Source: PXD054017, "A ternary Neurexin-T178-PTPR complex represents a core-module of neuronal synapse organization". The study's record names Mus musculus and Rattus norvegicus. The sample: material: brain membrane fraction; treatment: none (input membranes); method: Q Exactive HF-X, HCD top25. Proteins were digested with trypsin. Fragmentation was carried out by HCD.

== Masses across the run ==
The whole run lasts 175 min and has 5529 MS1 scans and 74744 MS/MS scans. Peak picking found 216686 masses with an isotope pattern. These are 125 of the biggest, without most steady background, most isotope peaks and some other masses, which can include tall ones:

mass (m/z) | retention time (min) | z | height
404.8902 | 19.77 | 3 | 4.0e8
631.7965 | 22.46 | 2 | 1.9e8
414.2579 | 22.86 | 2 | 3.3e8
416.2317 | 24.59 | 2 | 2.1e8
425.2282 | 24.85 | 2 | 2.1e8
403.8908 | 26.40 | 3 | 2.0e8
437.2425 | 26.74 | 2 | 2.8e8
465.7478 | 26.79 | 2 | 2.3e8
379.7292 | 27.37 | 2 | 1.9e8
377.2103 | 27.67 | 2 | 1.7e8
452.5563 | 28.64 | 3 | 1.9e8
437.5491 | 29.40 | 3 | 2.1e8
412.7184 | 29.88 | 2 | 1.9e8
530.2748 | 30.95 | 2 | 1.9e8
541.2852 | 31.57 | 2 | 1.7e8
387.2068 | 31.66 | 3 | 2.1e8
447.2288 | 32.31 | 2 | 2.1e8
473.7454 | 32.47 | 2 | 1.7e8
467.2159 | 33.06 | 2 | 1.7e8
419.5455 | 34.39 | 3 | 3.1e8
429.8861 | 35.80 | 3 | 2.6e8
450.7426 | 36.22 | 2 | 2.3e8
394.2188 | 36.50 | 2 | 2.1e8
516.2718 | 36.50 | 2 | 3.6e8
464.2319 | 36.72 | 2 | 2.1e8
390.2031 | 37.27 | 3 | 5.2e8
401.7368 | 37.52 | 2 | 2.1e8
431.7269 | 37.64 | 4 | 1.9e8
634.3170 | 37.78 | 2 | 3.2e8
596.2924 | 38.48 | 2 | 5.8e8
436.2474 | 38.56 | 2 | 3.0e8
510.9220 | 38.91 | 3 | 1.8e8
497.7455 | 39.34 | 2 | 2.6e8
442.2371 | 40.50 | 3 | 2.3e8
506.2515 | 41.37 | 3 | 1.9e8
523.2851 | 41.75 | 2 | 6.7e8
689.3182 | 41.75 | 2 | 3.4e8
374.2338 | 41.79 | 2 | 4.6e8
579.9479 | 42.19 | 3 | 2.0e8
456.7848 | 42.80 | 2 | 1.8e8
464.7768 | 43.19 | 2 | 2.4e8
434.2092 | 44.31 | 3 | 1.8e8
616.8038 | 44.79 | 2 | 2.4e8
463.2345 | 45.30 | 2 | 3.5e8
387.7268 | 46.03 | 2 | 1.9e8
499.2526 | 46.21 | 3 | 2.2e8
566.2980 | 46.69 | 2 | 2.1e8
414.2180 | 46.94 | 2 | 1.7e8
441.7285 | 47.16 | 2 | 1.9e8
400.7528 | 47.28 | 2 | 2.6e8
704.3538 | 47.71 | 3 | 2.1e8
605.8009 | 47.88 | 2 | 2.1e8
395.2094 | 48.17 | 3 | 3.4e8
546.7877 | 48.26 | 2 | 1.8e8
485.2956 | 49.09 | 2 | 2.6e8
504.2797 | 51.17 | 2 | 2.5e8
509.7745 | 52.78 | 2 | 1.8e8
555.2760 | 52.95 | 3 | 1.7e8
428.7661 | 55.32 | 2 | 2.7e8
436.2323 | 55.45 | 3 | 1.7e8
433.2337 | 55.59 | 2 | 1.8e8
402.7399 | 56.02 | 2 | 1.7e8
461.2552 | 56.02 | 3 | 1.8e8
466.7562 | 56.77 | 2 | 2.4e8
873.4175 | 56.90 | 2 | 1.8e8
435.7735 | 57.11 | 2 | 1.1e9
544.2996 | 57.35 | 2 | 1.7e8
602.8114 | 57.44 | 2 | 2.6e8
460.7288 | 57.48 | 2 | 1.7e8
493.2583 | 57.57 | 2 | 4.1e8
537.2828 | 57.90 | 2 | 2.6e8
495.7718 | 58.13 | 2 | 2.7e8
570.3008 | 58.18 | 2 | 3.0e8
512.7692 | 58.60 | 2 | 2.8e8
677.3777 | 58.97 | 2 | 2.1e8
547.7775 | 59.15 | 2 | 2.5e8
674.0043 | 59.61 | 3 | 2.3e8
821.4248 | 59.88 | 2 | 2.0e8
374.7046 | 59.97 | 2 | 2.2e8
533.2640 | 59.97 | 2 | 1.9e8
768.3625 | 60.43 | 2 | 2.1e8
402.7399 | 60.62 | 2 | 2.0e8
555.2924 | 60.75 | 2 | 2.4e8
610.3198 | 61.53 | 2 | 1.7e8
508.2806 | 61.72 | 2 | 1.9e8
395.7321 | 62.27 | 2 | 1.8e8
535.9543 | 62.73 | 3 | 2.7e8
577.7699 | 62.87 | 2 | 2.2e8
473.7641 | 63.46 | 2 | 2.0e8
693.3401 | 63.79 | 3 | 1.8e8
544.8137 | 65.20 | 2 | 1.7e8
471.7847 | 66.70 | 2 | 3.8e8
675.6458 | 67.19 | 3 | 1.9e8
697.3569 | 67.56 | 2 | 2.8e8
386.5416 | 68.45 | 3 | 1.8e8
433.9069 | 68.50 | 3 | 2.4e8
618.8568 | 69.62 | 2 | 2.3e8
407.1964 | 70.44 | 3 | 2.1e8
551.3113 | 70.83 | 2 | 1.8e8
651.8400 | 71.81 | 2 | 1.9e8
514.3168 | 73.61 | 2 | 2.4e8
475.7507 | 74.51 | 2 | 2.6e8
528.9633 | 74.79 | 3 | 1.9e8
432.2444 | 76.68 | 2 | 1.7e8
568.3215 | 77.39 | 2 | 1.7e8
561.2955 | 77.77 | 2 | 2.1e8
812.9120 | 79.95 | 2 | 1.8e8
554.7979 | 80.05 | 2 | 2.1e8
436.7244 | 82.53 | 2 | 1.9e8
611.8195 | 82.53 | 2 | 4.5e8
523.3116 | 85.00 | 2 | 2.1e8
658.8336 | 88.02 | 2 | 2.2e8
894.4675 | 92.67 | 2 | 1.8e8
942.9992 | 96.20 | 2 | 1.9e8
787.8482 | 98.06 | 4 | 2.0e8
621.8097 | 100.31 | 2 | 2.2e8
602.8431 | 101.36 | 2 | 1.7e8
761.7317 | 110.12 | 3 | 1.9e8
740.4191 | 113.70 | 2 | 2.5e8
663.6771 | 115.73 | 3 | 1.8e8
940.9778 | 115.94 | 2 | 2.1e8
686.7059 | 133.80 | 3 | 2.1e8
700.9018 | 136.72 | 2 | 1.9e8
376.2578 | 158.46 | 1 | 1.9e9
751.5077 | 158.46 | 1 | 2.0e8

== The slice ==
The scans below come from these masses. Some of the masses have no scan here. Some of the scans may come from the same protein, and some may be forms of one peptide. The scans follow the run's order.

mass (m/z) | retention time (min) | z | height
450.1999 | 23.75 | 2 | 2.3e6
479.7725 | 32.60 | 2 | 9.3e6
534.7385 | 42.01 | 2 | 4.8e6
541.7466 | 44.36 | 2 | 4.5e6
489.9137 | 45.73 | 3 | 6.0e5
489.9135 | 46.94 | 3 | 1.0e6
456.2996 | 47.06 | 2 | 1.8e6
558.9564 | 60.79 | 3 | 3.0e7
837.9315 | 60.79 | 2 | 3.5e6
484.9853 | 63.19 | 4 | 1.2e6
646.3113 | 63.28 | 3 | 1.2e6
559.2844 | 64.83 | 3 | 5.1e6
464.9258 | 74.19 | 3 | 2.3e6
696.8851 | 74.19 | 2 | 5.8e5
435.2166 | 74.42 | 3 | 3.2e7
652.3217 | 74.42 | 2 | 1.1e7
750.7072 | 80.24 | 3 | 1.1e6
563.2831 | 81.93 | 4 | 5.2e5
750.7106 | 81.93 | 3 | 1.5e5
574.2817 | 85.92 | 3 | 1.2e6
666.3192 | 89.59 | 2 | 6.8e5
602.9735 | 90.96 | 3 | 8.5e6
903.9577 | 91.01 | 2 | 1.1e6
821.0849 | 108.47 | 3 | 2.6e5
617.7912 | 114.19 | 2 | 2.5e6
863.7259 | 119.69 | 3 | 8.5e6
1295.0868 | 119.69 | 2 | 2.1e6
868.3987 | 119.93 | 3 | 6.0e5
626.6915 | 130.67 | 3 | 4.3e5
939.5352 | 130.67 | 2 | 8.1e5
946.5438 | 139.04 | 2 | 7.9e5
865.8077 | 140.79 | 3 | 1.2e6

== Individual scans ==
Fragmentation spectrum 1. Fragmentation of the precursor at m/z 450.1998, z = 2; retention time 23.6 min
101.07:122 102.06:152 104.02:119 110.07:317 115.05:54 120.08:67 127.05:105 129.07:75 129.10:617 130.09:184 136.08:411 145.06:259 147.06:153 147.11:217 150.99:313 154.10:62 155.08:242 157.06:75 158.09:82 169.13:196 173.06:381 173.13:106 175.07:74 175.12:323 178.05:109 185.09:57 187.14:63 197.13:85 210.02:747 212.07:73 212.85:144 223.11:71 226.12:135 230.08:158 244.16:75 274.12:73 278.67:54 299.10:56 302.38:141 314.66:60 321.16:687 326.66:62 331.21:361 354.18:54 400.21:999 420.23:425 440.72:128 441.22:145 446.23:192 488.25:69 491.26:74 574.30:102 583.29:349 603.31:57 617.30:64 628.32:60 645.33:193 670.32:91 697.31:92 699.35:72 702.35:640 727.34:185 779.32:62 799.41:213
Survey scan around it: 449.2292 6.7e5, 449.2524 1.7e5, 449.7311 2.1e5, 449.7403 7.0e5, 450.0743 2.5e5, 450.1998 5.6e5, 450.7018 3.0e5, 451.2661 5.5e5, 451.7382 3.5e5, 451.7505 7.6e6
Proposed sequence: DGGSYVC(pam)K (good)
Peak labels:
m/z 147.11: y1
m/z 321.16: y2
m/z 420.23: y3
m/z 583.29: y4
m/z 670.32: y5
m/z 727.34: y6
m/z 173.06: b2
m/z 230.08: b3
m/z 129.10: y1-H2O
m/z 130.09: y1-NH3
m/z 326.66: y5-H2O 2+
m/z 212.07: b3-H2O
m/z 299.10: b4-H2O
m/z 145.06: a2
m/z 136.08: imm. Y

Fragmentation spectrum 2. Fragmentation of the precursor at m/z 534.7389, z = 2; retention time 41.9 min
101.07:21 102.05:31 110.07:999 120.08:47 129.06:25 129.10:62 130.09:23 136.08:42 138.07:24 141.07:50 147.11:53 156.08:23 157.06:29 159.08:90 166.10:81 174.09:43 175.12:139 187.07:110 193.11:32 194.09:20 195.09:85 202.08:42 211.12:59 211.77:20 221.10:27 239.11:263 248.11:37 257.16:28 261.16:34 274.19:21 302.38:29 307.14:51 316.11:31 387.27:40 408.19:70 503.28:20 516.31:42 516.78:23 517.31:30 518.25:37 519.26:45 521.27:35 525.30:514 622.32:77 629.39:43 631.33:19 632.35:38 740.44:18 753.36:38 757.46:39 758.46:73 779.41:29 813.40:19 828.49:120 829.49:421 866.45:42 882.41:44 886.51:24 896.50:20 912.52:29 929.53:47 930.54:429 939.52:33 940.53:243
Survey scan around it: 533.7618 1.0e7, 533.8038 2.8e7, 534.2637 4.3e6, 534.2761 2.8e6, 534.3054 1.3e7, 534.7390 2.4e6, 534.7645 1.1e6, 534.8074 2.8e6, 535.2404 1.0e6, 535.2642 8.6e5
Proposed sequence: GEEMTLTC(cam)K (good)
Peak labels:
m/z 147.11: y1
m/z 307.14: y2
m/z 408.19: y3
m/z 521.27: y4
m/z 622.32: y5
m/z 753.36: y6
m/z 882.41: y7
m/z 187.07: b2
m/z 316.11: b3
m/z 129.10: y1-H2O
m/z 130.09: y1-NH3
m/z 159.08: a2
m/z 102.05: imm. E

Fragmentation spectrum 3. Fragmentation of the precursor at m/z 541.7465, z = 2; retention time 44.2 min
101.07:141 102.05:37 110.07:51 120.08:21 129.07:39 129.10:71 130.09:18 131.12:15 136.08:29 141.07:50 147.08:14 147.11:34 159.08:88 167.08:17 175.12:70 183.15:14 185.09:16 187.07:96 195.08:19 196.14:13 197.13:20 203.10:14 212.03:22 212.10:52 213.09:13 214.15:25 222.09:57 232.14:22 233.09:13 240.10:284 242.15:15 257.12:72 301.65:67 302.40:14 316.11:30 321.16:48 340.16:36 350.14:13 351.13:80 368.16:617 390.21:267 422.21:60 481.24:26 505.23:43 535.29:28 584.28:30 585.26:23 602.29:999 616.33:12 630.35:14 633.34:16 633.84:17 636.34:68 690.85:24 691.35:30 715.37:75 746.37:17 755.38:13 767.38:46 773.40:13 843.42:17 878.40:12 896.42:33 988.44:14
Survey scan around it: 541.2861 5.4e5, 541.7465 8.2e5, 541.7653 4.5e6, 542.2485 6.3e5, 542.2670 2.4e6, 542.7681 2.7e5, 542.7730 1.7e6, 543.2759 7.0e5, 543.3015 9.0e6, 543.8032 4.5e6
Proposed sequence: GEEMTLTC(pam)K (tentative)
Peak labels:
m/z 147.11: y1
m/z 321.16: y2
m/z 422.21: y3
m/z 535.29: y4
m/z 636.34: y5
m/z 767.38: y6
m/z 896.42: y7
m/z 187.07: b2
m/z 316.11: b3
m/z 129.10: y1-H2O
m/z 130.09: y1-NH3
m/z 878.40: y7-H2O
m/z 159.08: a2
m/z 102.05: imm. E

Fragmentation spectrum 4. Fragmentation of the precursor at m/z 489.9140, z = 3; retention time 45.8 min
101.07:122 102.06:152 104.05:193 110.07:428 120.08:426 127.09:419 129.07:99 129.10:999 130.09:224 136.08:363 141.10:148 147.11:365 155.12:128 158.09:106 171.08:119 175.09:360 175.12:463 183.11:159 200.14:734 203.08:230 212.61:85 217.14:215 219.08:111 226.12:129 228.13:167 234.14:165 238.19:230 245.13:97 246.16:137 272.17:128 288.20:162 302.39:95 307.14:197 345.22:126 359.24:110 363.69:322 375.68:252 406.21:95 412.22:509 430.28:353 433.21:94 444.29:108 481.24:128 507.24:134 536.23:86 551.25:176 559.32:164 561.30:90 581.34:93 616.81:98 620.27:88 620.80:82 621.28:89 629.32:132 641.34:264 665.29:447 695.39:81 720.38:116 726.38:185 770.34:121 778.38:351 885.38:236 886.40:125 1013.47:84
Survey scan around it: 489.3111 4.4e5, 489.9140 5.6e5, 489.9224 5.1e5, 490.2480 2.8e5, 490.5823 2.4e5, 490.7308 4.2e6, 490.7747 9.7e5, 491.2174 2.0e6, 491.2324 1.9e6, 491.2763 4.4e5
Proposed sequence: NIINKDGGSYVC(cam)K (firm)
Peak labels:
m/z 147.11: y1
m/z 307.14: y2
m/z 406.21: y3
m/z 770.34: y7
m/z 885.38: y8
m/z 1013.47: y9
m/z 507.24: y9 2+
m/z 620.80: y11 2+
m/z 228.13: b2
m/z 129.10: y1-H2O
m/z 130.09: y1-NH3
m/z 200.14: a2
m/z 136.08: imm. Y

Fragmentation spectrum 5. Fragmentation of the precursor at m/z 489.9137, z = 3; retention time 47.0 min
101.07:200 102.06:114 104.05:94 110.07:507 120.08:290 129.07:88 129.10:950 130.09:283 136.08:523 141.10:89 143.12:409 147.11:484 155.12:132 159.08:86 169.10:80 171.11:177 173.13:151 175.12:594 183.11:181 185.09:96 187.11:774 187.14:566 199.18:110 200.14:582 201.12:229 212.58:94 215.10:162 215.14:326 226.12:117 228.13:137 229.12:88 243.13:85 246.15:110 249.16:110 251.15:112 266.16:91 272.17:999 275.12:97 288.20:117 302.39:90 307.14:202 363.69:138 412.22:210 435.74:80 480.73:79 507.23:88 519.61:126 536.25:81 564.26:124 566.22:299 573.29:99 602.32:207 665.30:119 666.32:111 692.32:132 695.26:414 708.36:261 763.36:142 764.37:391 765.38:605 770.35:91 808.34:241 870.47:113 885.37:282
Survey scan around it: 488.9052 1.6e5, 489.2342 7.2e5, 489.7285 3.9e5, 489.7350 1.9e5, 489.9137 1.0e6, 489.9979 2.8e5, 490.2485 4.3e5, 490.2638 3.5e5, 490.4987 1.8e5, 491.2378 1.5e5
Same precursor as scan 4. Recurring here: that scan's b2, y1, y2, y7, y8 and y9 2+.
Proposed sequence: NIINKDGGSYVC(cam)K (firm)
Peak labels:
m/z 147.11: y1
m/z 307.14: y2
m/z 770.35: y7
m/z 885.37: y8
m/z 507.23: y9 2+
m/z 564.26: y10 2+
m/z 228.13: b2
m/z 129.10: y1-H2O
m/z 130.09: y1-NH3
m/z 200.14: a2
m/z 136.08: imm. Y

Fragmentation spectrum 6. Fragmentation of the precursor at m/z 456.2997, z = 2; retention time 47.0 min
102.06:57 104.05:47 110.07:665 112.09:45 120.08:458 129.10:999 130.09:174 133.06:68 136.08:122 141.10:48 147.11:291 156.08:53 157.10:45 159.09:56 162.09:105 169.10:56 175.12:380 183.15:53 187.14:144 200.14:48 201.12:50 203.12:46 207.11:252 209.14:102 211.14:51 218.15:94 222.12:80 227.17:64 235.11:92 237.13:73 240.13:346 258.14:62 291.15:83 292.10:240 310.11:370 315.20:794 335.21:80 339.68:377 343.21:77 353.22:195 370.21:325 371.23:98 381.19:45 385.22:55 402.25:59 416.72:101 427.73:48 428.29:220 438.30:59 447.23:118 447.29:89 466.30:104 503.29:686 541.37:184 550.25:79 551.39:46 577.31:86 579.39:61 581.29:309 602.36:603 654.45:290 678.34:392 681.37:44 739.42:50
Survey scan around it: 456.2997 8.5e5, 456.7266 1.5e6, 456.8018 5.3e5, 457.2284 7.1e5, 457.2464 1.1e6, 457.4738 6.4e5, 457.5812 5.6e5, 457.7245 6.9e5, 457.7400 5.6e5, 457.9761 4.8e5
Proposed sequence: EKLLLPAK (firm)
Peak labels:
m/z 147.11: y1
m/z 218.15: y2
m/z 315.20: y3
m/z 428.29: y4
m/z 541.37: y5
m/z 654.45: y6
m/z 258.14: b2
m/z 371.23: b3
m/z 129.10: y1-H2O
m/z 130.09: y1-NH3
m/z 200.14: y2-H2O
m/z 201.12: y2-NH3
m/z 240.13: b2-H2O
m/z 353.22: b3-H2O
m/z 466.30: b4-H2O
m/z 579.39: b5-H2O
m/z 102.06: a1
m/z 447.29: p-H2O 2+

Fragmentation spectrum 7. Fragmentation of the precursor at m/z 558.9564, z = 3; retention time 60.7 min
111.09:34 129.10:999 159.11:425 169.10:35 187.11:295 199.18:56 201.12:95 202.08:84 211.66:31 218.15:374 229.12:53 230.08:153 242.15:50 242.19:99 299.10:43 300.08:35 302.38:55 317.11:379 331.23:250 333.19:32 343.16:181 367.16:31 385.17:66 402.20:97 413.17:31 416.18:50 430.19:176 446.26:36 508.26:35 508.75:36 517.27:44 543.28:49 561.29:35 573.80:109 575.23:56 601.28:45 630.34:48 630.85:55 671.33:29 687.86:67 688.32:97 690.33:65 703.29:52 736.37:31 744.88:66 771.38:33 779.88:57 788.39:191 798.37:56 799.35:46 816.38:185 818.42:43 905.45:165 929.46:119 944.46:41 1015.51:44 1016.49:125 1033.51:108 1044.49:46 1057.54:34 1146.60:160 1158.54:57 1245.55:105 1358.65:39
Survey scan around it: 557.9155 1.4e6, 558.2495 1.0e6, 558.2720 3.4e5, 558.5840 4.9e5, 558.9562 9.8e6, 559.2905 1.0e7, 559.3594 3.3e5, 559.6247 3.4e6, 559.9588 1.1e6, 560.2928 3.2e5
Proposed sequence: VSNDIIQSKEDDIKA (firm)
Peak labels:
m/z 218.15: y2
m/z 331.23: y3
m/z 446.26: y4
m/z 561.29: y5
m/z 690.33: y6
m/z 818.42: y7
m/z 905.45: y8
m/z 1033.51: y9
m/z 517.27: y9 2+
m/z 1146.60: y10
m/z 573.80: y10 2+
m/z 630.34: y11 2+
m/z 687.86: y12 2+
m/z 744.88: y13 2+
m/z 788.39: y14 2+
m/z 187.11: b2
m/z 416.18: b4
m/z 201.12: y2-NH3
m/z 543.28: y5-H2O
m/z 1015.51: y9-H2O
m/z 1016.49: y9-NH3
m/z 508.26: y9-H2O 2+
m/z 508.75: y9-NH3 2+
m/z 736.37: y13-NH3 2+
m/z 779.88: y14-NH3 2+
m/z 169.10: b2-H2O
m/z 159.11: a2
m/z 202.08: int SN
m/z 229.12: int DI
m/z 230.08: int ND
m/z 242.15: int IQ
m/z 242.19: int IK
m/z 299.10: int SND-H2O
m/z 317.11: int SND
m/z 343.16: int NDI
m/z 430.19: int SNDI
m/z 630.85: y11 2+ isotope

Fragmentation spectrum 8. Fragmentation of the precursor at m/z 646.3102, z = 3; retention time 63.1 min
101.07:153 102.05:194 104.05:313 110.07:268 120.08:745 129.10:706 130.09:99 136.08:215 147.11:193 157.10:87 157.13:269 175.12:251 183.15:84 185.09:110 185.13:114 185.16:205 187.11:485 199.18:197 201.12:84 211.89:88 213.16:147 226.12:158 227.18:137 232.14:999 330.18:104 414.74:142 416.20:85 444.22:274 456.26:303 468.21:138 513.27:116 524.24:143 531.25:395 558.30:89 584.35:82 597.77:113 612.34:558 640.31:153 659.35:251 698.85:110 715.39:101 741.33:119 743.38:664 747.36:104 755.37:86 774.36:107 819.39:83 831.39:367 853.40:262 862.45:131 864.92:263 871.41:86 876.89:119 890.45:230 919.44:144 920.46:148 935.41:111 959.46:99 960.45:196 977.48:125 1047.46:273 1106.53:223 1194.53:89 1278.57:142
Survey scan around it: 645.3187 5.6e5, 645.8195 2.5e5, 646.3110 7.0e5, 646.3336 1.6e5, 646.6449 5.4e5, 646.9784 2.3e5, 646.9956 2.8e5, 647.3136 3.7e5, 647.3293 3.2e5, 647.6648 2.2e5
Proposed sequence: RAIDGVMFSEGDKSPDGR (firm)
Peak labels:
m/z 175.12: y1
m/z 232.14: y2
m/z 444.22: y4
m/z 531.25: y5
m/z 659.35: y6
m/z 330.18: y6 2+
m/z 774.36: y7
m/z 831.39: y8
m/z 416.20: y8 2+
m/z 960.45: y9
m/z 1047.46: y10
m/z 524.24: y10 2+
m/z 1194.53: y11
m/z 597.77: y11 2+
m/z 741.33: y14 2+
m/z 456.26: b4
m/z 513.27: b5
m/z 612.34: b6
m/z 743.38: b7
m/z 890.45: b8
m/z 977.48: b9
m/z 1106.53: b10
m/z 1278.57: b12
m/z 747.36: b14 2+
m/z 853.40: b16 2+
m/z 584.35: a6
m/z 715.39: a7
m/z 862.45: a8
m/z 640.31: p-H2O 3+
m/z 129.10: int GV-CO
m/z 157.10: int GV
m/z 157.13: int AI-CO
m/z 185.09: int SP
m/z 185.13: int AI
m/z 102.05: imm. E
m/z 104.05: imm. M
m/z 120.08: imm. F

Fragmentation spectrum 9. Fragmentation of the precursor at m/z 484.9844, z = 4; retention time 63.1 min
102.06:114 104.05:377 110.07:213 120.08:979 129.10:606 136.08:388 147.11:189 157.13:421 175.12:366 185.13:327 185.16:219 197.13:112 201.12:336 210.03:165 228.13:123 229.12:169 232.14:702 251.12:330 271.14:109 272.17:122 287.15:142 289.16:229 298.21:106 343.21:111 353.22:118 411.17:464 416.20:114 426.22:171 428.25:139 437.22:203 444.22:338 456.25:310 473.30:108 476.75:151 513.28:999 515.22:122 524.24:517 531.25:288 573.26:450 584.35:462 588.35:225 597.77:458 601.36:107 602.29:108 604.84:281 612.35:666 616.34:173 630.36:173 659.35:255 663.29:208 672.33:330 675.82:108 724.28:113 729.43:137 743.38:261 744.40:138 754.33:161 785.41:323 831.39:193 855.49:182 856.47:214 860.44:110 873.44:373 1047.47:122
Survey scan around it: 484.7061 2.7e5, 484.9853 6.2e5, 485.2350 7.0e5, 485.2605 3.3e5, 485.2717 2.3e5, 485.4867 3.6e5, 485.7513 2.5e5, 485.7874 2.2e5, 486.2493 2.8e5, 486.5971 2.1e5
The same neutral mass as scan 8, at another charge and at about the same time. Recurring here: scan 8's y4, y5, y6, y8, y8 2+, y10, y10 2+ and y11 2+.
Proposed sequence: RAIDGVMFSEGDKSPDGR (firm)
Peak labels:
m/z 175.12: y1
m/z 232.14: y2
m/z 444.22: y4
m/z 531.25: y5
m/z 659.35: y6
m/z 831.39: y8
m/z 416.20: y8 2+
m/z 1047.47: y10
m/z 524.24: y10 2+
m/z 597.77: y11 2+
m/z 663.29: y12 2+
m/z 456.25: b4
m/z 513.28: b5
m/z 612.35: b6
m/z 743.38: b7
m/z 426.22: y4-H2O
m/z 428.25: a4
m/z 584.35: a6
m/z 157.13: int AI-CO
m/z 185.13: int AI
m/z 201.12: int ID-CO
m/z 229.12: int ID
m/z 102.06: imm. E
m/z 104.05: imm. M
m/z 120.08: imm. F
m/z 744.40: b7 isotope

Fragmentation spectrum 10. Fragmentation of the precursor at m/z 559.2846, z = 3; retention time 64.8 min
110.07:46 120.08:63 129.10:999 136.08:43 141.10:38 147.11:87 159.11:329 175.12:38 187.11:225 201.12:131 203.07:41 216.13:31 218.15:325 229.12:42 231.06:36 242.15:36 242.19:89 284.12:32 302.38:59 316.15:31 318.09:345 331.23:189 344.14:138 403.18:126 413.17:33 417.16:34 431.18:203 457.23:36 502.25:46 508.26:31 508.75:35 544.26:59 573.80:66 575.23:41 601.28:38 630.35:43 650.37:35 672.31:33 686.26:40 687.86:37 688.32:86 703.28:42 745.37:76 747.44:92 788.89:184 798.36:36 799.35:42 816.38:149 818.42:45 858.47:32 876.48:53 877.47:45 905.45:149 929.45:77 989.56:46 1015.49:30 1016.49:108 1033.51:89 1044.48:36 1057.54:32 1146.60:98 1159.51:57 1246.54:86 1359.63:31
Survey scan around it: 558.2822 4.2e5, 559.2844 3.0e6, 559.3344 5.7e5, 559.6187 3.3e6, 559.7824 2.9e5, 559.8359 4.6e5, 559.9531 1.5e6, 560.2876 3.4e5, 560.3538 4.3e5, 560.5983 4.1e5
Against scan 7, the neutral mass is about 0.98 Da heavier. The peaks in common include scan 7's y3, y7, y8, y9, y10, y10 2+, y11 2+ and y12 2+. Moved by the same mass, divided by the ion's charge: that scan's b4 to 417.16, y13 2+ to 745.37, y14 2+ to 788.89.
Proposed sequence: VSN(deam)DIIQSKEDDIKA (firm)
Peak labels:
m/z 218.15: y2
m/z 331.23: y3
m/z 818.42: y7
m/z 905.45: y8
m/z 1033.51: y9
m/z 1146.60: y10
m/z 573.80: y10 2+
m/z 630.35: y11 2+
m/z 687.86: y12 2+
m/z 745.37: y13 2+
m/z 788.89: y14 2+
m/z 187.11: b2
m/z 417.16: b4
m/z 201.12: y2-NH3
m/z 544.26: y5-NH3
m/z 672.31: y6-H2O
m/z 1016.49: y9-NH3
m/z 508.26: y9-H2O 2+
m/z 508.75: y9-NH3 2+
m/z 284.12: b3-H2O
m/z 159.11: a2
m/z 318.09: int SN(deam)D
m/z 344.14: int N(deam)DI
m/z 431.18: int SN(deam)DI
m/z 457.23: int N(deam)DII

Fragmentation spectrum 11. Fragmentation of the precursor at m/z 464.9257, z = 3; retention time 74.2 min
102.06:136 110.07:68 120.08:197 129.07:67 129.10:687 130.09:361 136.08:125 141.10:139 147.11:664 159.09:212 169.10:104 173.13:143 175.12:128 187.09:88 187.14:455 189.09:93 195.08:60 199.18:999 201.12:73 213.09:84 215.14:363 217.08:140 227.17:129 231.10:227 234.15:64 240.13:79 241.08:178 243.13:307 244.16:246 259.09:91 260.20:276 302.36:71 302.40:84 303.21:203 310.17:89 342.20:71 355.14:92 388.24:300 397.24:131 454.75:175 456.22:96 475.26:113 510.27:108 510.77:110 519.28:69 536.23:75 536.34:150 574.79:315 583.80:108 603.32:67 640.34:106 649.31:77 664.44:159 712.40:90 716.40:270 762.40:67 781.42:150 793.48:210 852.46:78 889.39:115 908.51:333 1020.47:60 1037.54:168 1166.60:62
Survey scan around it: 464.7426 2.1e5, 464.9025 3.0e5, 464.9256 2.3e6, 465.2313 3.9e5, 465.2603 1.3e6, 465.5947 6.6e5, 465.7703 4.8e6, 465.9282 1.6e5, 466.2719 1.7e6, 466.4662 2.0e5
Proposed sequence: LIEEN(deam)EKYILK (firm)
Peak labels:
m/z 147.11: y1
m/z 260.20: y2
m/z 187.14: y3 2+
m/z 536.34: y4
m/z 664.44: y5
m/z 793.48: y6
m/z 397.24: y6 2+
m/z 908.51: y7
m/z 454.75: y7 2+
m/z 1037.54: y8
m/z 519.28: y8 2+
m/z 1166.60: y9
m/z 583.80: y9 2+
m/z 640.34: y10 2+
m/z 227.17: b2
m/z 1020.47: b8
m/z 129.10: y1-H2O
m/z 130.09: y1-NH3
m/z 388.24: y6-H2O 2+
m/z 510.27: y8-H2O 2+
m/z 510.77: y8-NH3 2+
m/z 574.79: y9-H2O 2+
m/z 199.18: a2
m/z 215.14: int IE-CO
m/z 231.10: int EE-CO
m/z 241.08: int EE-H2O
m/z 243.13: int IE
m/z 259.09: int EE
m/z 536.23: int N(deam)EKY
m/z 102.06: imm. E
m/z 136.08: imm. Y

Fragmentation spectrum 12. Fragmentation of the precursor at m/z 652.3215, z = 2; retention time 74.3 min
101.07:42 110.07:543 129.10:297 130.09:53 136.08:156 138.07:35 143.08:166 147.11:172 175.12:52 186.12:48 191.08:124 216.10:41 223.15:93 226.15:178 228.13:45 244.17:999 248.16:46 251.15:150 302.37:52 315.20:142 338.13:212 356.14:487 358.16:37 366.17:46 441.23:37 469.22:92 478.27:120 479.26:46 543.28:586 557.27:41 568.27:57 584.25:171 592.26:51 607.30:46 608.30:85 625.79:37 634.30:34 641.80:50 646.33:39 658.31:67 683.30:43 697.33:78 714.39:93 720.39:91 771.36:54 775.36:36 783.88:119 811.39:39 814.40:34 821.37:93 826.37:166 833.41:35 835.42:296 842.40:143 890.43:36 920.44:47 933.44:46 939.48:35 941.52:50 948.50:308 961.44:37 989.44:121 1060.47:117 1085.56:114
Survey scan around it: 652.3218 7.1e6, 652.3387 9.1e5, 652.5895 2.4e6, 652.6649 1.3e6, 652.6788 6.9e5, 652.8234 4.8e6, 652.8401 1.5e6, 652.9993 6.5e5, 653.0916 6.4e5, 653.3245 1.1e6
Proposed sequence: SMHLDIEYAPK (firm)
Peak labels:
m/z 147.11: y1
m/z 244.17: y2
m/z 315.20: y3
m/z 478.27: y4
m/z 607.30: y5
m/z 720.39: y6
m/z 835.42: y7
m/z 948.50: y8
m/z 1085.56: y9
m/z 543.28: y9 2+
m/z 356.14: b3
m/z 469.22: b4
m/z 584.25: b5
m/z 697.33: b6
m/z 826.37: b7
m/z 989.44: b8
m/z 1060.47: b9
m/z 129.10: y1-H2O
m/z 130.09: y1-NH3
m/z 226.15: y2-H2O
m/z 338.13: b3-H2O
m/z 191.08: a2
m/z 441.23: a4
m/z 961.44: a8
m/z 223.15: int HL-CO
m/z 251.15: int HL
m/z 358.16: int DIE
m/z 366.17: int HLD
m/z 479.26: int HLDI
m/z 110.07: imm. H
m/z 136.08: imm. Y

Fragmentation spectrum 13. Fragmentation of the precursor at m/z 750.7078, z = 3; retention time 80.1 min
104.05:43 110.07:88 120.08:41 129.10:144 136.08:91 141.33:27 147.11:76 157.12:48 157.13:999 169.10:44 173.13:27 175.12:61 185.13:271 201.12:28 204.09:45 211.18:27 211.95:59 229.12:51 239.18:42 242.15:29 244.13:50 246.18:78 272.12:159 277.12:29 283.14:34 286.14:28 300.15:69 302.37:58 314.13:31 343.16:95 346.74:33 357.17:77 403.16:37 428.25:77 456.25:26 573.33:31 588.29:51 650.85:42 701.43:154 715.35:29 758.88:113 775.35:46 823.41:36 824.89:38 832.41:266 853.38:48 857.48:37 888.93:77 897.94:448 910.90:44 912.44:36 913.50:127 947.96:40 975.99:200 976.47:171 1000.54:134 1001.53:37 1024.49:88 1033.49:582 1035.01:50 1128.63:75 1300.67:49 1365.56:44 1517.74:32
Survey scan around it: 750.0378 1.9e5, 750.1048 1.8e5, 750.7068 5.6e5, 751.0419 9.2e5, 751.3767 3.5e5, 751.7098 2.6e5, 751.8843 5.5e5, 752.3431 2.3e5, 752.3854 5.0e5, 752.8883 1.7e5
Proposed sequence: AIDGVMFSEGDKSPDGRIEVK (firm)
Peak labels:
m/z 147.11: y1
m/z 246.18: y2
m/z 701.43: y6
m/z 913.50: y8
m/z 1000.54: y9
m/z 1128.63: y10
m/z 1300.67: y12
m/z 650.85: y12 2+
m/z 758.88: y14 2+
m/z 832.41: y15 2+
m/z 897.94: y16 2+
m/z 975.99: y18 2+
m/z 1033.49: y19 2+
m/z 185.13: b2
m/z 300.15: b3
m/z 357.17: b4
m/z 456.25: b5
m/z 775.35: b15 2+
m/z 129.10: y1-H2O
m/z 823.41: y15-H2O 2+
m/z 888.93: y16-H2O 2+
m/z 1024.49: y19-H2O 2+
m/z 157.13: a2
m/z 428.25: a5
m/z 201.12: int ID-CO
m/z 229.12: int ID
m/z 244.13: int DK
m/z 272.12: int DGV
m/z 286.14: int IDG
m/z 403.16: int DGVM
m/z 104.05: imm. M
m/z 120.08: imm. F
m/z 976.47: y18 2+ isotope
m/z 1001.53: y9 isotope

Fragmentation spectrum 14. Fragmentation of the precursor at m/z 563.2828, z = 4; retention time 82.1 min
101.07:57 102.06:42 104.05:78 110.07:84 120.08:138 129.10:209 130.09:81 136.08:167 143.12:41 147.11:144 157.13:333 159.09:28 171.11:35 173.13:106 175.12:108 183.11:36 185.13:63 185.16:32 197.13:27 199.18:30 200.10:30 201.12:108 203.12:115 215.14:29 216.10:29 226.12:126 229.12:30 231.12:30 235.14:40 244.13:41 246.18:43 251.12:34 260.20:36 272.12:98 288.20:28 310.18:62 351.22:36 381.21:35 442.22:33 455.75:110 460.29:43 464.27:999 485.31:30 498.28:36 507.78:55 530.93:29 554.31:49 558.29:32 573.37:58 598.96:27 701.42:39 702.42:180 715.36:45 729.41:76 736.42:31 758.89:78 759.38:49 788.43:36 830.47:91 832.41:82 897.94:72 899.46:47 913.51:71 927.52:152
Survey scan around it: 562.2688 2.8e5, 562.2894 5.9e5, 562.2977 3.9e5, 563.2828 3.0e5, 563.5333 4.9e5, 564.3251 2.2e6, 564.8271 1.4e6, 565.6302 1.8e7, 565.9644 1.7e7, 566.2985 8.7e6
Same neutral mass as scan 13, at another charge, but 2 min later. The peaks in common include that scan's b2, y1, y2, y6, y8, y14 2+, y15 2+ and y16 2+.
Proposed sequence: AIDGVMFSEGDKSPDGRIEVK (good)
Peak labels:
m/z 147.11: y1
m/z 246.18: y2
m/z 701.42: y6
m/z 351.22: y6 2+
m/z 913.51: y8
m/z 715.36: y13 2+
m/z 758.89: y14 2+
m/z 832.41: y15 2+
m/z 897.94: y16 2+
m/z 598.96: y16 3+
m/z 185.13: b2
m/z 129.10: y1-H2O
m/z 130.09: y1-NH3
m/z 157.13: a2
m/z 272.12: int DGV
m/z 102.06: imm. E
m/z 104.05: imm. M
m/z 120.08: imm. F
m/z 759.38: y14 2+ isotope

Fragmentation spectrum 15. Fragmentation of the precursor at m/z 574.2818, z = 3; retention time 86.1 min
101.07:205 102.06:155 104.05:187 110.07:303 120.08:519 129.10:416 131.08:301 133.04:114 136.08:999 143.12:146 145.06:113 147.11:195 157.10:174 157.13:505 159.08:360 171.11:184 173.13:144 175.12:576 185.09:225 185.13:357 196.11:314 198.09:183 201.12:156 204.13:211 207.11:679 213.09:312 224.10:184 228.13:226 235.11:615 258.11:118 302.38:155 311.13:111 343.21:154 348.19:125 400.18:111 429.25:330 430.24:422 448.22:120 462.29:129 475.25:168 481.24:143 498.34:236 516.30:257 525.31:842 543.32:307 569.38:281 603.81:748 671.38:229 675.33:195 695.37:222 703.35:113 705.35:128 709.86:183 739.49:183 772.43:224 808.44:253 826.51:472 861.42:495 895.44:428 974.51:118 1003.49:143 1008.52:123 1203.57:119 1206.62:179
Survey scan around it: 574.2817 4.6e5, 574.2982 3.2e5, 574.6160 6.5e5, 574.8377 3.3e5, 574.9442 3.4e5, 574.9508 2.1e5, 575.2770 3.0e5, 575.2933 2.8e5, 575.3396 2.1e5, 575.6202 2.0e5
Proposed sequence: ASGSPDPTISWFRN(deam)GK (good)
Peak labels:
m/z 147.11: y1
m/z 204.13: y2
m/z 475.25: y4
m/z 895.44: y7
m/z 448.22: y7 2+
m/z 1008.52: y8
m/z 1206.62: y10
m/z 603.81: y10 2+
m/z 709.86: y12 2+
m/z 159.08: b2
m/z 400.18: b5
m/z 129.10: y1-H2O
m/z 198.09: b3-H2O
m/z 131.08: a2
m/z 120.08: imm. F

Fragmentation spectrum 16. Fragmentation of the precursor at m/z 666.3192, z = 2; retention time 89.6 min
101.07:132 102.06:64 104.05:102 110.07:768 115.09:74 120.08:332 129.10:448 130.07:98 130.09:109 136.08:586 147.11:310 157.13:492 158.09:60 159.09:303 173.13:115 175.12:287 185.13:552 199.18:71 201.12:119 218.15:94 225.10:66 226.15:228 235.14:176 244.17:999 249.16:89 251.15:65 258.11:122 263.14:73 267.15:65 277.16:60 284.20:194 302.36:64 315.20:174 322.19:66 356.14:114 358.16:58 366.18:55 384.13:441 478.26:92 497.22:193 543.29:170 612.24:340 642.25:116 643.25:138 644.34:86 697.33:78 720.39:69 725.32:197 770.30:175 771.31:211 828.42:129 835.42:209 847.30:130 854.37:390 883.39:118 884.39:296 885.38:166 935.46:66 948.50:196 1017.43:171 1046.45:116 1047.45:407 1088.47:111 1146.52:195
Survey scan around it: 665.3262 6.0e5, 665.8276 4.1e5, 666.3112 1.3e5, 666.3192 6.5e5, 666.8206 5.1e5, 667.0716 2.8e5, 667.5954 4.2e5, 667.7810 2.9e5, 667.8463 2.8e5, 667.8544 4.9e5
Compared with scan 12, the neutral mass is about 28.00 Da heavier. Recurring here: that scan's y1, y2, y3, y4, y6, y7, y8 and y9 2+. Shifted by that mass: that scan's b3 to 384.13, b4 to 497.22, b5 to 612.24, b6 to 725.32, b7 to 854.37.
Proposed sequence: (fo)-SMHLDIEYAPK (tentative); S(fo)MHLDIEYAPK (speculative)
Peak labels (top candidate):
m/z 147.11: y1
m/z 244.17: y2
m/z 315.20: y3
m/z 478.26: y4
m/z 720.39: y6
m/z 835.42: y7
m/z 948.50: y8
m/z 543.29: y9 2+
m/z 384.13: b3
m/z 497.22: b4
m/z 612.24: b5
m/z 725.32: b6
m/z 854.37: b7
m/z 1017.43: b8
m/z 1088.47: b9
m/z 129.10: y1-H2O
m/z 130.09: y1-NH3
m/z 226.15: y2-H2O
m/z 356.14: a3
m/z 697.33: a6
m/z 251.15: int HL
m/z 358.16: int DIE
m/z 366.18: int HLD
m/z 102.06: imm. E
m/z 104.05: imm. M
m/z 110.07: imm. H
m/z 136.08: imm. Y

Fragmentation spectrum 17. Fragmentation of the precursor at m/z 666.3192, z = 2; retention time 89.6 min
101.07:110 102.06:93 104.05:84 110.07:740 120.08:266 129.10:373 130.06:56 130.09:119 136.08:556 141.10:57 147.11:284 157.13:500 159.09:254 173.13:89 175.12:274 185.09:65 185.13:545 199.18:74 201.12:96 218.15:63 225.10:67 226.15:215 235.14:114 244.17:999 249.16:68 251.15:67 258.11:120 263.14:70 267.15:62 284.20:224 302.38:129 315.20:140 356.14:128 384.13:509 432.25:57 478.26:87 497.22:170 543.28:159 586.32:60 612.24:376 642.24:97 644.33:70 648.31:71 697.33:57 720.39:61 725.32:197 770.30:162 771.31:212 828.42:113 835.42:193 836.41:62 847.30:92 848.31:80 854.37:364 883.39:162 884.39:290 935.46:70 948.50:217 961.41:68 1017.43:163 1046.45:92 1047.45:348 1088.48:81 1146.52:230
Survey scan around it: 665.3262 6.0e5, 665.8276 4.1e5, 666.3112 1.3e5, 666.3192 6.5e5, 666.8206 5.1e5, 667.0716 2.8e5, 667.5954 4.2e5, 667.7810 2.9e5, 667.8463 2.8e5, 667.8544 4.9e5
Relative to scan 12, this peptide measures about 28.00 Da heavier. Shared peaks include that scan's y1, y2, y3, y4, y6, y7, y8 and y9 2+. Moved by the same mass: scan 12's b3 to 384.13, b4 to 497.22, b5 to 612.24, b6 to 725.32, b7 to 854.37.
Proposed sequence: (fo)-SMHLDIEYAPK (tentative); S(fo)MHLDIEYAPK (speculative)
Peak labels (top candidate):
m/z 147.11: y1
m/z 244.17: y2
m/z 315.20: y3
m/z 478.26: y4
m/z 720.39: y6
m/z 835.42: y7
m/z 948.50: y8
m/z 543.28: y9 2+
m/z 384.13: b3
m/z 497.22: b4
m/z 612.24: b5
m/z 725.32: b6
m/z 854.37: b7
m/z 1017.43: b8
m/z 1088.48: b9
m/z 129.10: y1-H2O
m/z 130.09: y1-NH3
m/z 226.15: y2-H2O
m/z 356.14: a3
m/z 697.33: a6
m/z 251.15: int HL
m/z 102.06: imm. E
m/z 104.05: imm. M
m/z 110.07: imm. H
m/z 136.08: imm. Y

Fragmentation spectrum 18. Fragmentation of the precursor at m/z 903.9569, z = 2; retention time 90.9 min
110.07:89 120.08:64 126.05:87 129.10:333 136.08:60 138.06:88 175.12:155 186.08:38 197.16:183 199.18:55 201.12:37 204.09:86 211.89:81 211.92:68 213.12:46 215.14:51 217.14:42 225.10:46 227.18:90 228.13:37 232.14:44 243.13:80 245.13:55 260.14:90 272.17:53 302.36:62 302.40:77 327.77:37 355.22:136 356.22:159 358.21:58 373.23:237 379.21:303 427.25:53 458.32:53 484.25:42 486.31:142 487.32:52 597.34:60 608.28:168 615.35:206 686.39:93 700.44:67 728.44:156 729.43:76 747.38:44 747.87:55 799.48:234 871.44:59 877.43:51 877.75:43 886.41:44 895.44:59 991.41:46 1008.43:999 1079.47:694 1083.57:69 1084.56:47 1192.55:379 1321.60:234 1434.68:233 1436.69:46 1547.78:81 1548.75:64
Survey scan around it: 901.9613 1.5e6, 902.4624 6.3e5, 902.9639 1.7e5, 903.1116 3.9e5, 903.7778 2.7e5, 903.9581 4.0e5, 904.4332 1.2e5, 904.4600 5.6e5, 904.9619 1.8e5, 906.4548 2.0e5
Proposed sequence: KMILEIAPTSDNDFGR (firm)
Peak labels:
m/z 175.12: y1
m/z 232.14: y2
m/z 379.21: y3
m/z 608.28: y5
m/z 1008.43: y9
m/z 1079.47: y10
m/z 1192.55: y11
m/z 1321.60: y12
m/z 1434.68: y13
m/z 1547.78: y14
m/z 260.14: b2
m/z 373.23: b3
m/z 486.31: b4
m/z 615.35: b5
m/z 728.44: b6
m/z 799.48: b7
m/z 991.41: y9-NH3
m/z 355.22: b3-H2O
m/z 597.34: b5-H2O
m/z 458.32: a4
m/z 700.44: a6
m/z 895.44: p-NH3 2+
m/z 199.18: int IL-CO
m/z 215.14: int LE-CO
m/z 217.14: int MI-CO
m/z 227.18: int IL
m/z 243.13: int LE
m/z 245.13: int MI
m/z 356.22: int ILE
m/z 358.21: int MIL
m/z 427.25: int LEIA
m/z 120.08: imm. F
m/z 487.32: b4 isotope
m/z 729.43: b6 isotope

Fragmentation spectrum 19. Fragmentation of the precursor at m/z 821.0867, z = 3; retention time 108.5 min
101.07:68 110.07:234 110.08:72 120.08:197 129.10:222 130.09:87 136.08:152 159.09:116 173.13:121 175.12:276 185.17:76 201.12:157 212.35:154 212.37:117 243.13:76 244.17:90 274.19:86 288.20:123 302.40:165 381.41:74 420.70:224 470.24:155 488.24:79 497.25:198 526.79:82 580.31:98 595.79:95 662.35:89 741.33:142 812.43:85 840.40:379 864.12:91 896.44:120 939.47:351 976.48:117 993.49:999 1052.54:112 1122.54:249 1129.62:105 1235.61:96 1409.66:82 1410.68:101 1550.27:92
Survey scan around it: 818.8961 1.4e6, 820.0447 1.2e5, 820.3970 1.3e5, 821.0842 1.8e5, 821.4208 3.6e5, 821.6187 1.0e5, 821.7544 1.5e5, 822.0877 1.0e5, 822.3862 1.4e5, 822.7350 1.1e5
Proposed sequence: SHGVQTMVVLSSLEPNTTYEIR (firm)
Peak labels:
m/z 175.12: y1
m/z 288.20: y2
m/z 580.31: y4
m/z 896.44: y7
m/z 993.49: y8
m/z 497.25: y8 2+
m/z 1122.54: y9
m/z 1235.61: y10
m/z 1409.66: y12
m/z 741.33: b7
m/z 840.40: b8
m/z 420.70: b8 2+
m/z 939.47: b9
m/z 470.24: b9 2+
m/z 1052.54: b10
m/z 526.79: b10 2+
m/z 976.48: y8-NH3
m/z 488.24: y8-H2O 2+
m/z 173.13: int LS-CO
m/z 201.12: int LS
m/z 243.13: int LE
m/z 101.07: imm. Q
m/z 110.07: imm. H
m/z 136.08: imm. Y
m/z 1410.68: y12 isotope

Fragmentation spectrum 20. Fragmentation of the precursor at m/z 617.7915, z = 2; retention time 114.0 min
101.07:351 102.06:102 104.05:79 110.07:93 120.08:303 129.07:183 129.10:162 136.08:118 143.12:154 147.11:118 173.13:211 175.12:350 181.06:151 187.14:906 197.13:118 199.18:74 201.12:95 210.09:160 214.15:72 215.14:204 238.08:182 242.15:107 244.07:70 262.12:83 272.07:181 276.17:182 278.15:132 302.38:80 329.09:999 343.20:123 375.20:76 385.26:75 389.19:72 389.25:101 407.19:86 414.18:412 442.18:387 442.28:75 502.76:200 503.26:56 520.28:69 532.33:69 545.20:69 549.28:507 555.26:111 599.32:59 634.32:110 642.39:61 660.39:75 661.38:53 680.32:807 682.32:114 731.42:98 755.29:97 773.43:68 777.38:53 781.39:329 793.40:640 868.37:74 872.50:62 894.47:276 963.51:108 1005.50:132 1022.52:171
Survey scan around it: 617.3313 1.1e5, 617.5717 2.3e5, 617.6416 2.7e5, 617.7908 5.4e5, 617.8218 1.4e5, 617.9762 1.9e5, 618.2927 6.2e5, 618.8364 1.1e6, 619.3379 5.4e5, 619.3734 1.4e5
Proposed sequence: (pyro)-QC(cam)GLLMC(cam)ITR (firm)
Peak labels:
m/z 175.12: y1
m/z 276.17: y2
m/z 389.25: y3
m/z 549.28: y4
m/z 680.32: y5
m/z 793.40: y6
m/z 963.51: y8
m/z 272.07: b2
m/z 329.09: b3
m/z 442.18: b4
m/z 555.26: b5
m/z 244.07: a2
m/z 414.18: a4
m/z 101.07: imm. Q
m/z 104.05: imm. M

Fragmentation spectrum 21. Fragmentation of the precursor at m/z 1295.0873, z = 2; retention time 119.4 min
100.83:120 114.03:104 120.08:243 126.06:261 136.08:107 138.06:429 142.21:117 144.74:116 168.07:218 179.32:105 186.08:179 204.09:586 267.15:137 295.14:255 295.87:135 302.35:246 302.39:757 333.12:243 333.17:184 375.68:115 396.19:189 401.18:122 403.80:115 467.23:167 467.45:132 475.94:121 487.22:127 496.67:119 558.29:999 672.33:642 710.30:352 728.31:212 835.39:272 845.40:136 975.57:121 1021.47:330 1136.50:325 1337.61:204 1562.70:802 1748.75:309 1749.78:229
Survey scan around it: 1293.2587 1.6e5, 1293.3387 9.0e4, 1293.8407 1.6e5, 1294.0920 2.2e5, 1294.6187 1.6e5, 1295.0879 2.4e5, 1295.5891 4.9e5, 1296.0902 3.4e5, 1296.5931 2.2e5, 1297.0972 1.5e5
Proposed sequence: FFTC(cam)TAIGEPESIDWYNPQGEK (firm)
Peak labels:
m/z 333.17: y3
m/z 558.29: y5
m/z 672.33: y6
m/z 835.39: y7
m/z 1021.47: y8
m/z 1136.50: y9
m/z 1562.70: y13
m/z 1748.75: y15
m/z 295.14: b2
m/z 396.19: b3
m/z 728.31: b6
m/z 710.30: b6-H2O
m/z 267.15: a2
m/z 333.12: int C(cam)TA
m/z 120.08: imm. F
m/z 136.08: imm. Y

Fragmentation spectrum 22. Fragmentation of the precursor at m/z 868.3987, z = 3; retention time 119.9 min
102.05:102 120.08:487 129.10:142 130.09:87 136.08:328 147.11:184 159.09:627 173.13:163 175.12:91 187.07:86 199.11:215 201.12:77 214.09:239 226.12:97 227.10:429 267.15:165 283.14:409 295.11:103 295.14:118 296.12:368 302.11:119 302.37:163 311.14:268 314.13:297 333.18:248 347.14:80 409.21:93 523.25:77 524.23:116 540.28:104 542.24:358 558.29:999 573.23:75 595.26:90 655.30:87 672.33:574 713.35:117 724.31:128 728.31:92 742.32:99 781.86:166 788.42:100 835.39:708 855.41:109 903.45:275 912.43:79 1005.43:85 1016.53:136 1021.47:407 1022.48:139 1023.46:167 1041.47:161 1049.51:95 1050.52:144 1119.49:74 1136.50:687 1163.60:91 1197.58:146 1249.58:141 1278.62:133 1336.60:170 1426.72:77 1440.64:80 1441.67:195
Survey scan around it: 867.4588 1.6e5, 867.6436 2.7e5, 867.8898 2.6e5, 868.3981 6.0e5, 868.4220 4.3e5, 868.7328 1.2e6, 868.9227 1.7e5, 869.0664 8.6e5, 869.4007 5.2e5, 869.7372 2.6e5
Compared with scan 21, the neutral mass is about 14.01 Da heavier. Recurring here: scan 21's b2, y3, y5, y6, y7, y8 and y9. Shifted by that mass: that scan's b6 to 742.32.
Proposed sequence: FFTC(pam)TAIGEPESIDWYNPQGEK (fair)
Peak labels:
m/z 147.11: y1
m/z 333.18: y3
m/z 558.29: y5
m/z 672.33: y6
m/z 835.39: y7
m/z 1021.47: y8
m/z 1136.50: y9
m/z 1249.58: y10
m/z 1336.60: y11
m/z 781.86: y13 2+
m/z 295.14: b2
m/z 742.32: b6
m/z 855.41: b7
m/z 912.43: b8
m/z 1041.47: b9
m/z 129.10: y1-H2O
m/z 130.09: y1-NH3
m/z 540.28: y5-H2O
m/z 655.30: y6-NH3
m/z 724.31: b6-H2O
m/z 1023.46: b9-H2O
m/z 267.15: a2
m/z 173.13: int SI-CO
m/z 187.07: int GE
m/z 199.11: int EP-CO
m/z 201.12: int SI
m/z 226.12: int PQ
m/z 227.10: int EP
m/z 283.14: int PQG
m/z 296.12: int PES-H2O
m/z 302.11: int DW
m/z 314.13: int PES
m/z 347.14: int C(pam)TA
m/z 542.24: int PESID
m/z 728.31: int PESIDW
m/z 102.05: imm. E
m/z 120.08: imm. F
m/z 136.08: imm. Y
m/z 159.09: imm. W
m/z 1022.48: y8 isotope

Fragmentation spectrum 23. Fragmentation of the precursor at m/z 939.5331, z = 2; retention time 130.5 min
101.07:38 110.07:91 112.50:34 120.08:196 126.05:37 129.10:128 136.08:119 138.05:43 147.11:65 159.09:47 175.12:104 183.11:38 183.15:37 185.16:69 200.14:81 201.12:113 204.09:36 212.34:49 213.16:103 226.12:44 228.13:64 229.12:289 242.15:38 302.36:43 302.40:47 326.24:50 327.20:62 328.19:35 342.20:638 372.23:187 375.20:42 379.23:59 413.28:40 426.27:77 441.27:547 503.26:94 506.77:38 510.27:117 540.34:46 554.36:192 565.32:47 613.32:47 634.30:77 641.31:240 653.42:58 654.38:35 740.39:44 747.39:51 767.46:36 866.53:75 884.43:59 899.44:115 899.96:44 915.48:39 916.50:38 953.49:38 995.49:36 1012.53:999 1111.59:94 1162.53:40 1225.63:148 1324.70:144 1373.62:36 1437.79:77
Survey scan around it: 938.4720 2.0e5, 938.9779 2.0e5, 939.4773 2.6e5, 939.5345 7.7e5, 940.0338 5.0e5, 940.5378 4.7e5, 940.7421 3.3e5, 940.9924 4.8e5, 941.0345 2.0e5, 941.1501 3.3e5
Proposed sequence: DIIVIVNVPPAIMMPQK (firm)
Peak labels:
m/z 147.11: y1
m/z 372.23: y3
m/z 503.26: y4
m/z 634.30: y5
m/z 747.39: y6
m/z 915.48: y8
m/z 1012.53: y9
m/z 506.77: y9 2+
m/z 1111.59: y10
m/z 1225.63: y11
m/z 613.32: y11 2+
m/z 1324.70: y12
m/z 1437.79: y13
m/z 229.12: b2
m/z 342.20: b3
m/z 441.27: b4
m/z 554.36: b5
m/z 653.42: b6
m/z 767.46: b7
m/z 866.53: b8
m/z 129.10: y1-H2O
m/z 995.49: y9-NH3
m/z 201.12: a2
m/z 413.28: a4
m/z 185.16: int IV-CO
m/z 213.16: int IV
m/z 226.12: int PQ
m/z 326.24: int IIV
m/z 327.20: int IVN
m/z 379.23: int PPAI
m/z 426.27: int VIVN
m/z 510.27: int PPAIM
m/z 641.31: int PPAIMM
m/z 101.07: imm. Q

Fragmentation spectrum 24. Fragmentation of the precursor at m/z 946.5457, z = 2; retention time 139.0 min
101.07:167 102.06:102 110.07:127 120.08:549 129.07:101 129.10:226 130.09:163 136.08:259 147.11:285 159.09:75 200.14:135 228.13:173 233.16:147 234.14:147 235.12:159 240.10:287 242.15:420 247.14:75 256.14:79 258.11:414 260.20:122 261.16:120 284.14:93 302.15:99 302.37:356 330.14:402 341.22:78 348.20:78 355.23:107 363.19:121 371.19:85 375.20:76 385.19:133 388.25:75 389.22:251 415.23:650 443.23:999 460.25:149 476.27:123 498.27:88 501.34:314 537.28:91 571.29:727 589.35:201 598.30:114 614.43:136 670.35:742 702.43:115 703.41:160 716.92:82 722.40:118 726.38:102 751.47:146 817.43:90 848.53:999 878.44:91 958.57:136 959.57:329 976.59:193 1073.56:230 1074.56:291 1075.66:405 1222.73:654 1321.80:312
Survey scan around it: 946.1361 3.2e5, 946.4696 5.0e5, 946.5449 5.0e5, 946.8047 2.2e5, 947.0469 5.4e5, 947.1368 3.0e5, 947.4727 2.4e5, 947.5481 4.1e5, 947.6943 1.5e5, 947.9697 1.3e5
Proposed sequence: (pyro)-QAFLQVFVQPHILQLK (firm)
Peak labels:
m/z 147.11: y1
m/z 260.20: y2
m/z 388.25: y3
m/z 501.34: y4
m/z 614.43: y5
m/z 751.47: y6
m/z 848.53: y7
m/z 976.59: y8
m/z 1075.66: y9
m/z 1222.73: y10
m/z 1321.80: y11
m/z 330.14: b3
m/z 443.23: b4
m/z 571.29: b5
m/z 670.35: b6
m/z 129.10: y1-H2O
m/z 130.09: y1-NH3
m/z 959.57: y8-NH3
m/z 716.92: y12-NH3 2+
m/z 302.15: a3
m/z 415.23: a4
m/z 200.14: int QV-CO
m/z 228.13: int QV
m/z 233.16: int FL-CO
m/z 235.12: int PH
m/z 242.15: int LQ
m/z 247.14: int VF
m/z 261.16: int FL
m/z 341.22: int LQV
m/z 348.20: int PHI
m/z 355.23: int ILQ
m/z 375.20: int QVF
m/z 389.22: int FLQ
m/z 460.25: int AFLQ
m/z 702.43: int PHILQL
m/z 101.07: imm. Q
m/z 110.07: imm. H
m/z 120.08: imm. F
Probably co-isolated: EQIPWTLIDFYDNQPC(cam)INLIESK [z=3] - y2 234.14, b2 258.11, y3 363.19, b3 371.19, y4 476.27, y5 589.35, y9 1073.56

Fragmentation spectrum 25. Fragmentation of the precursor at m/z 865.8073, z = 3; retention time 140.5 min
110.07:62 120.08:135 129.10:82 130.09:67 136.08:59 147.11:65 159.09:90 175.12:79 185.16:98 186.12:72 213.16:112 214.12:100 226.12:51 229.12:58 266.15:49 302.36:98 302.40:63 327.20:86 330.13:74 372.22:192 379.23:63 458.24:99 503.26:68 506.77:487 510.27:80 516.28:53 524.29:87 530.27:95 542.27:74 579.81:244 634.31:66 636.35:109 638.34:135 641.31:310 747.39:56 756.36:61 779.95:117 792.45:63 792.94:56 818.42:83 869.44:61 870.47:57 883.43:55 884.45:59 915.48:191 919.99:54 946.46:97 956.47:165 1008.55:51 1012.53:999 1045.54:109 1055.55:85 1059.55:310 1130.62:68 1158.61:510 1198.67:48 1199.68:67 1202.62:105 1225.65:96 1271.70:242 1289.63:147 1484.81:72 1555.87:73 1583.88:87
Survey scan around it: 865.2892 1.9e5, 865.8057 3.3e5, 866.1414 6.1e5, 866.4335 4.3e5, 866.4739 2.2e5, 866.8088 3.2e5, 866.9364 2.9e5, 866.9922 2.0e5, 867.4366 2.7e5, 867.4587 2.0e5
Compared with scan 23, the neutral mass is about 717.35 Da heavier. Shared peaks include scan 23's y3, y4, y5, y6, y8, y9, y9 2+ and y11. Shifted by that mass: scan 23's b2 to 946.46 (b8 here), b3 to 1059.55 (b9 here), b4 to 1158.61 (b10 here), b5 to 1271.70 (b11 here), b7 to 1484.81 (b13 here).
Proposed sequence: GEIDFRDIIVIVNVPPAIMMPQK (firm)
Peak labels:
m/z 147.11: y1
m/z 372.22: y3
m/z 503.26: y4
m/z 634.31: y5
m/z 747.39: y6
m/z 818.42: y7
m/z 915.48: y8
m/z 458.24: y8 2+
m/z 1012.53: y9
m/z 506.77: y9 2+
m/z 1225.65: y11
m/z 946.46: b8
m/z 1059.55: b9
m/z 530.27: b9 2+
m/z 1158.61: b10
m/z 579.81: b10 2+
m/z 1271.70: b11
m/z 636.35: b11 2+
m/z 1484.81: b13
m/z 1583.88: b14
m/z 129.10: y1-H2O
m/z 130.09: y1-NH3
m/z 1130.62: a10
m/z 1555.87: a14
m/z 185.16: int IV-CO
m/z 186.12: int VN-CO
m/z 213.16: int IV
m/z 214.12: int VN
m/z 226.12: int PQ
m/z 229.12: int ID
m/z 266.15: int PPA
m/z 327.20: int IVN
m/z 379.23: int PPAI
m/z 510.27: int PPAIM
m/z 641.31: int PPAIMM
m/z 120.08: imm. F
Probably co-isolated: EEALSFVSLVDGYFR [z=2] - y1 175.12, b3 330.13, y4 542.27, y6 756.36, y7 869.44, y8 956.47, y9 1055.55, y10 1202.62

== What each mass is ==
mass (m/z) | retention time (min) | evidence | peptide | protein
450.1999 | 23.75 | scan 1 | DGGSYVC(pam)K | Ncam2
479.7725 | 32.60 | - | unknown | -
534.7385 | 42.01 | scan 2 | GEEMTLTC(cam)K | Ncam2
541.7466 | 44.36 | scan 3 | GEEMTLTC(pam)K (only a guess) | Ncam2, if the peptide is right
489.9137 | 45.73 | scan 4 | NIINKDGGSYVC(cam)K | Ncam2
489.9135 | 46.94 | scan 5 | NIINKDGGSYVC(cam)K | Ncam2
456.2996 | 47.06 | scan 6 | EKLLLPAK | Ncam2
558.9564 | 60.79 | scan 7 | VSNDIIQSKEDDIKA | Ncam2
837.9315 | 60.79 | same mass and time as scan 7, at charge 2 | VSNDIIQSKEDDIKA | Ncam2
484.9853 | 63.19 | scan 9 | RAIDGVMFSEGDKSPDGR | Ncam2
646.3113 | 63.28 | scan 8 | RAIDGVMFSEGDKSPDGR | Ncam2
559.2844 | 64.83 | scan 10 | VSN(deam)DIIQSKEDDIKA | Ncam2
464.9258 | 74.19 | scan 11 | LIEEN(deam)EKYILK | Ncam2
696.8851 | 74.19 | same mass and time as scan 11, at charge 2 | LIEEN(deam)EKYILK | Ncam2
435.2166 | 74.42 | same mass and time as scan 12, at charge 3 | SMHLDIEYAPK | Ncam2
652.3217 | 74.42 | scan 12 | SMHLDIEYAPK | Ncam2
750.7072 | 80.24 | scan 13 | AIDGVMFSEGDKSPDGRIEVK | Ncam2
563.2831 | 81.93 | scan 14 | AIDGVMFSEGDKSPDGRIEVK | Ncam2
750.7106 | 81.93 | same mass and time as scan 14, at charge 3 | AIDGVMFSEGDKSPDGRIEVK | Ncam2
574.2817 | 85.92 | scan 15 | ASGSPDPTISWFRN(deam)GK | Ncam2
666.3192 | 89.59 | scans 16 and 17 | (fo)-SMHLDIEYAPK (site uncertain) | Ncam2
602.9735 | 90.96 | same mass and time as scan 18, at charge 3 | KMILEIAPTSDNDFGR | Ncam2
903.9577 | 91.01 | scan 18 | KMILEIAPTSDNDFGR | Ncam2
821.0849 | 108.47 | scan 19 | SHGVQTMVVLSSLEPNTTYEIR | Ncam2
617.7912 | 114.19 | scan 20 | (pyro)-QC(cam)GLLMC(cam)ITR | Ncam2
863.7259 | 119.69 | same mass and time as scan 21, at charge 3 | FFTC(cam)TAIGEPESIDWYNPQGEK | Ncam2
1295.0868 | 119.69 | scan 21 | FFTC(cam)TAIGEPESIDWYNPQGEK | Ncam2
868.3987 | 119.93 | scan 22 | FFTC(pam)TAIGEPESIDWYNPQGEK (uncertain) | Ncam2, if the peptide is right
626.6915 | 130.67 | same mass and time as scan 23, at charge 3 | DIIVIVNVPPAIMMPQK | Ncam2
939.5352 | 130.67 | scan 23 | DIIVIVNVPPAIMMPQK | Ncam2
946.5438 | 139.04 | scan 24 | (pyro)-QAFLQVFVQPHILQLK | Ncam2
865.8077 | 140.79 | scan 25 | GEIDFRDIIVIVNVPPAIMMPQK | Ncam2

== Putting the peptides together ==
- Scans 1, 2, 4, 5, 6, 7, 8, 9, 10, 11, 12, 13, 14, 15, 16, 17, 18, 19, 20, 21, 23, 24 and 25: 17 peptides of Neural cell adhesion molecule 2 (Ncam2, O35136). These scans cover residues 39-60, 194-216, 225-260, 270-282, 293-308, 336-357, 392-402, 437-444, 457-472, 547-568, 728-737 and 823-837 of its 837 residues. Scans 3 and 22 may belong here too.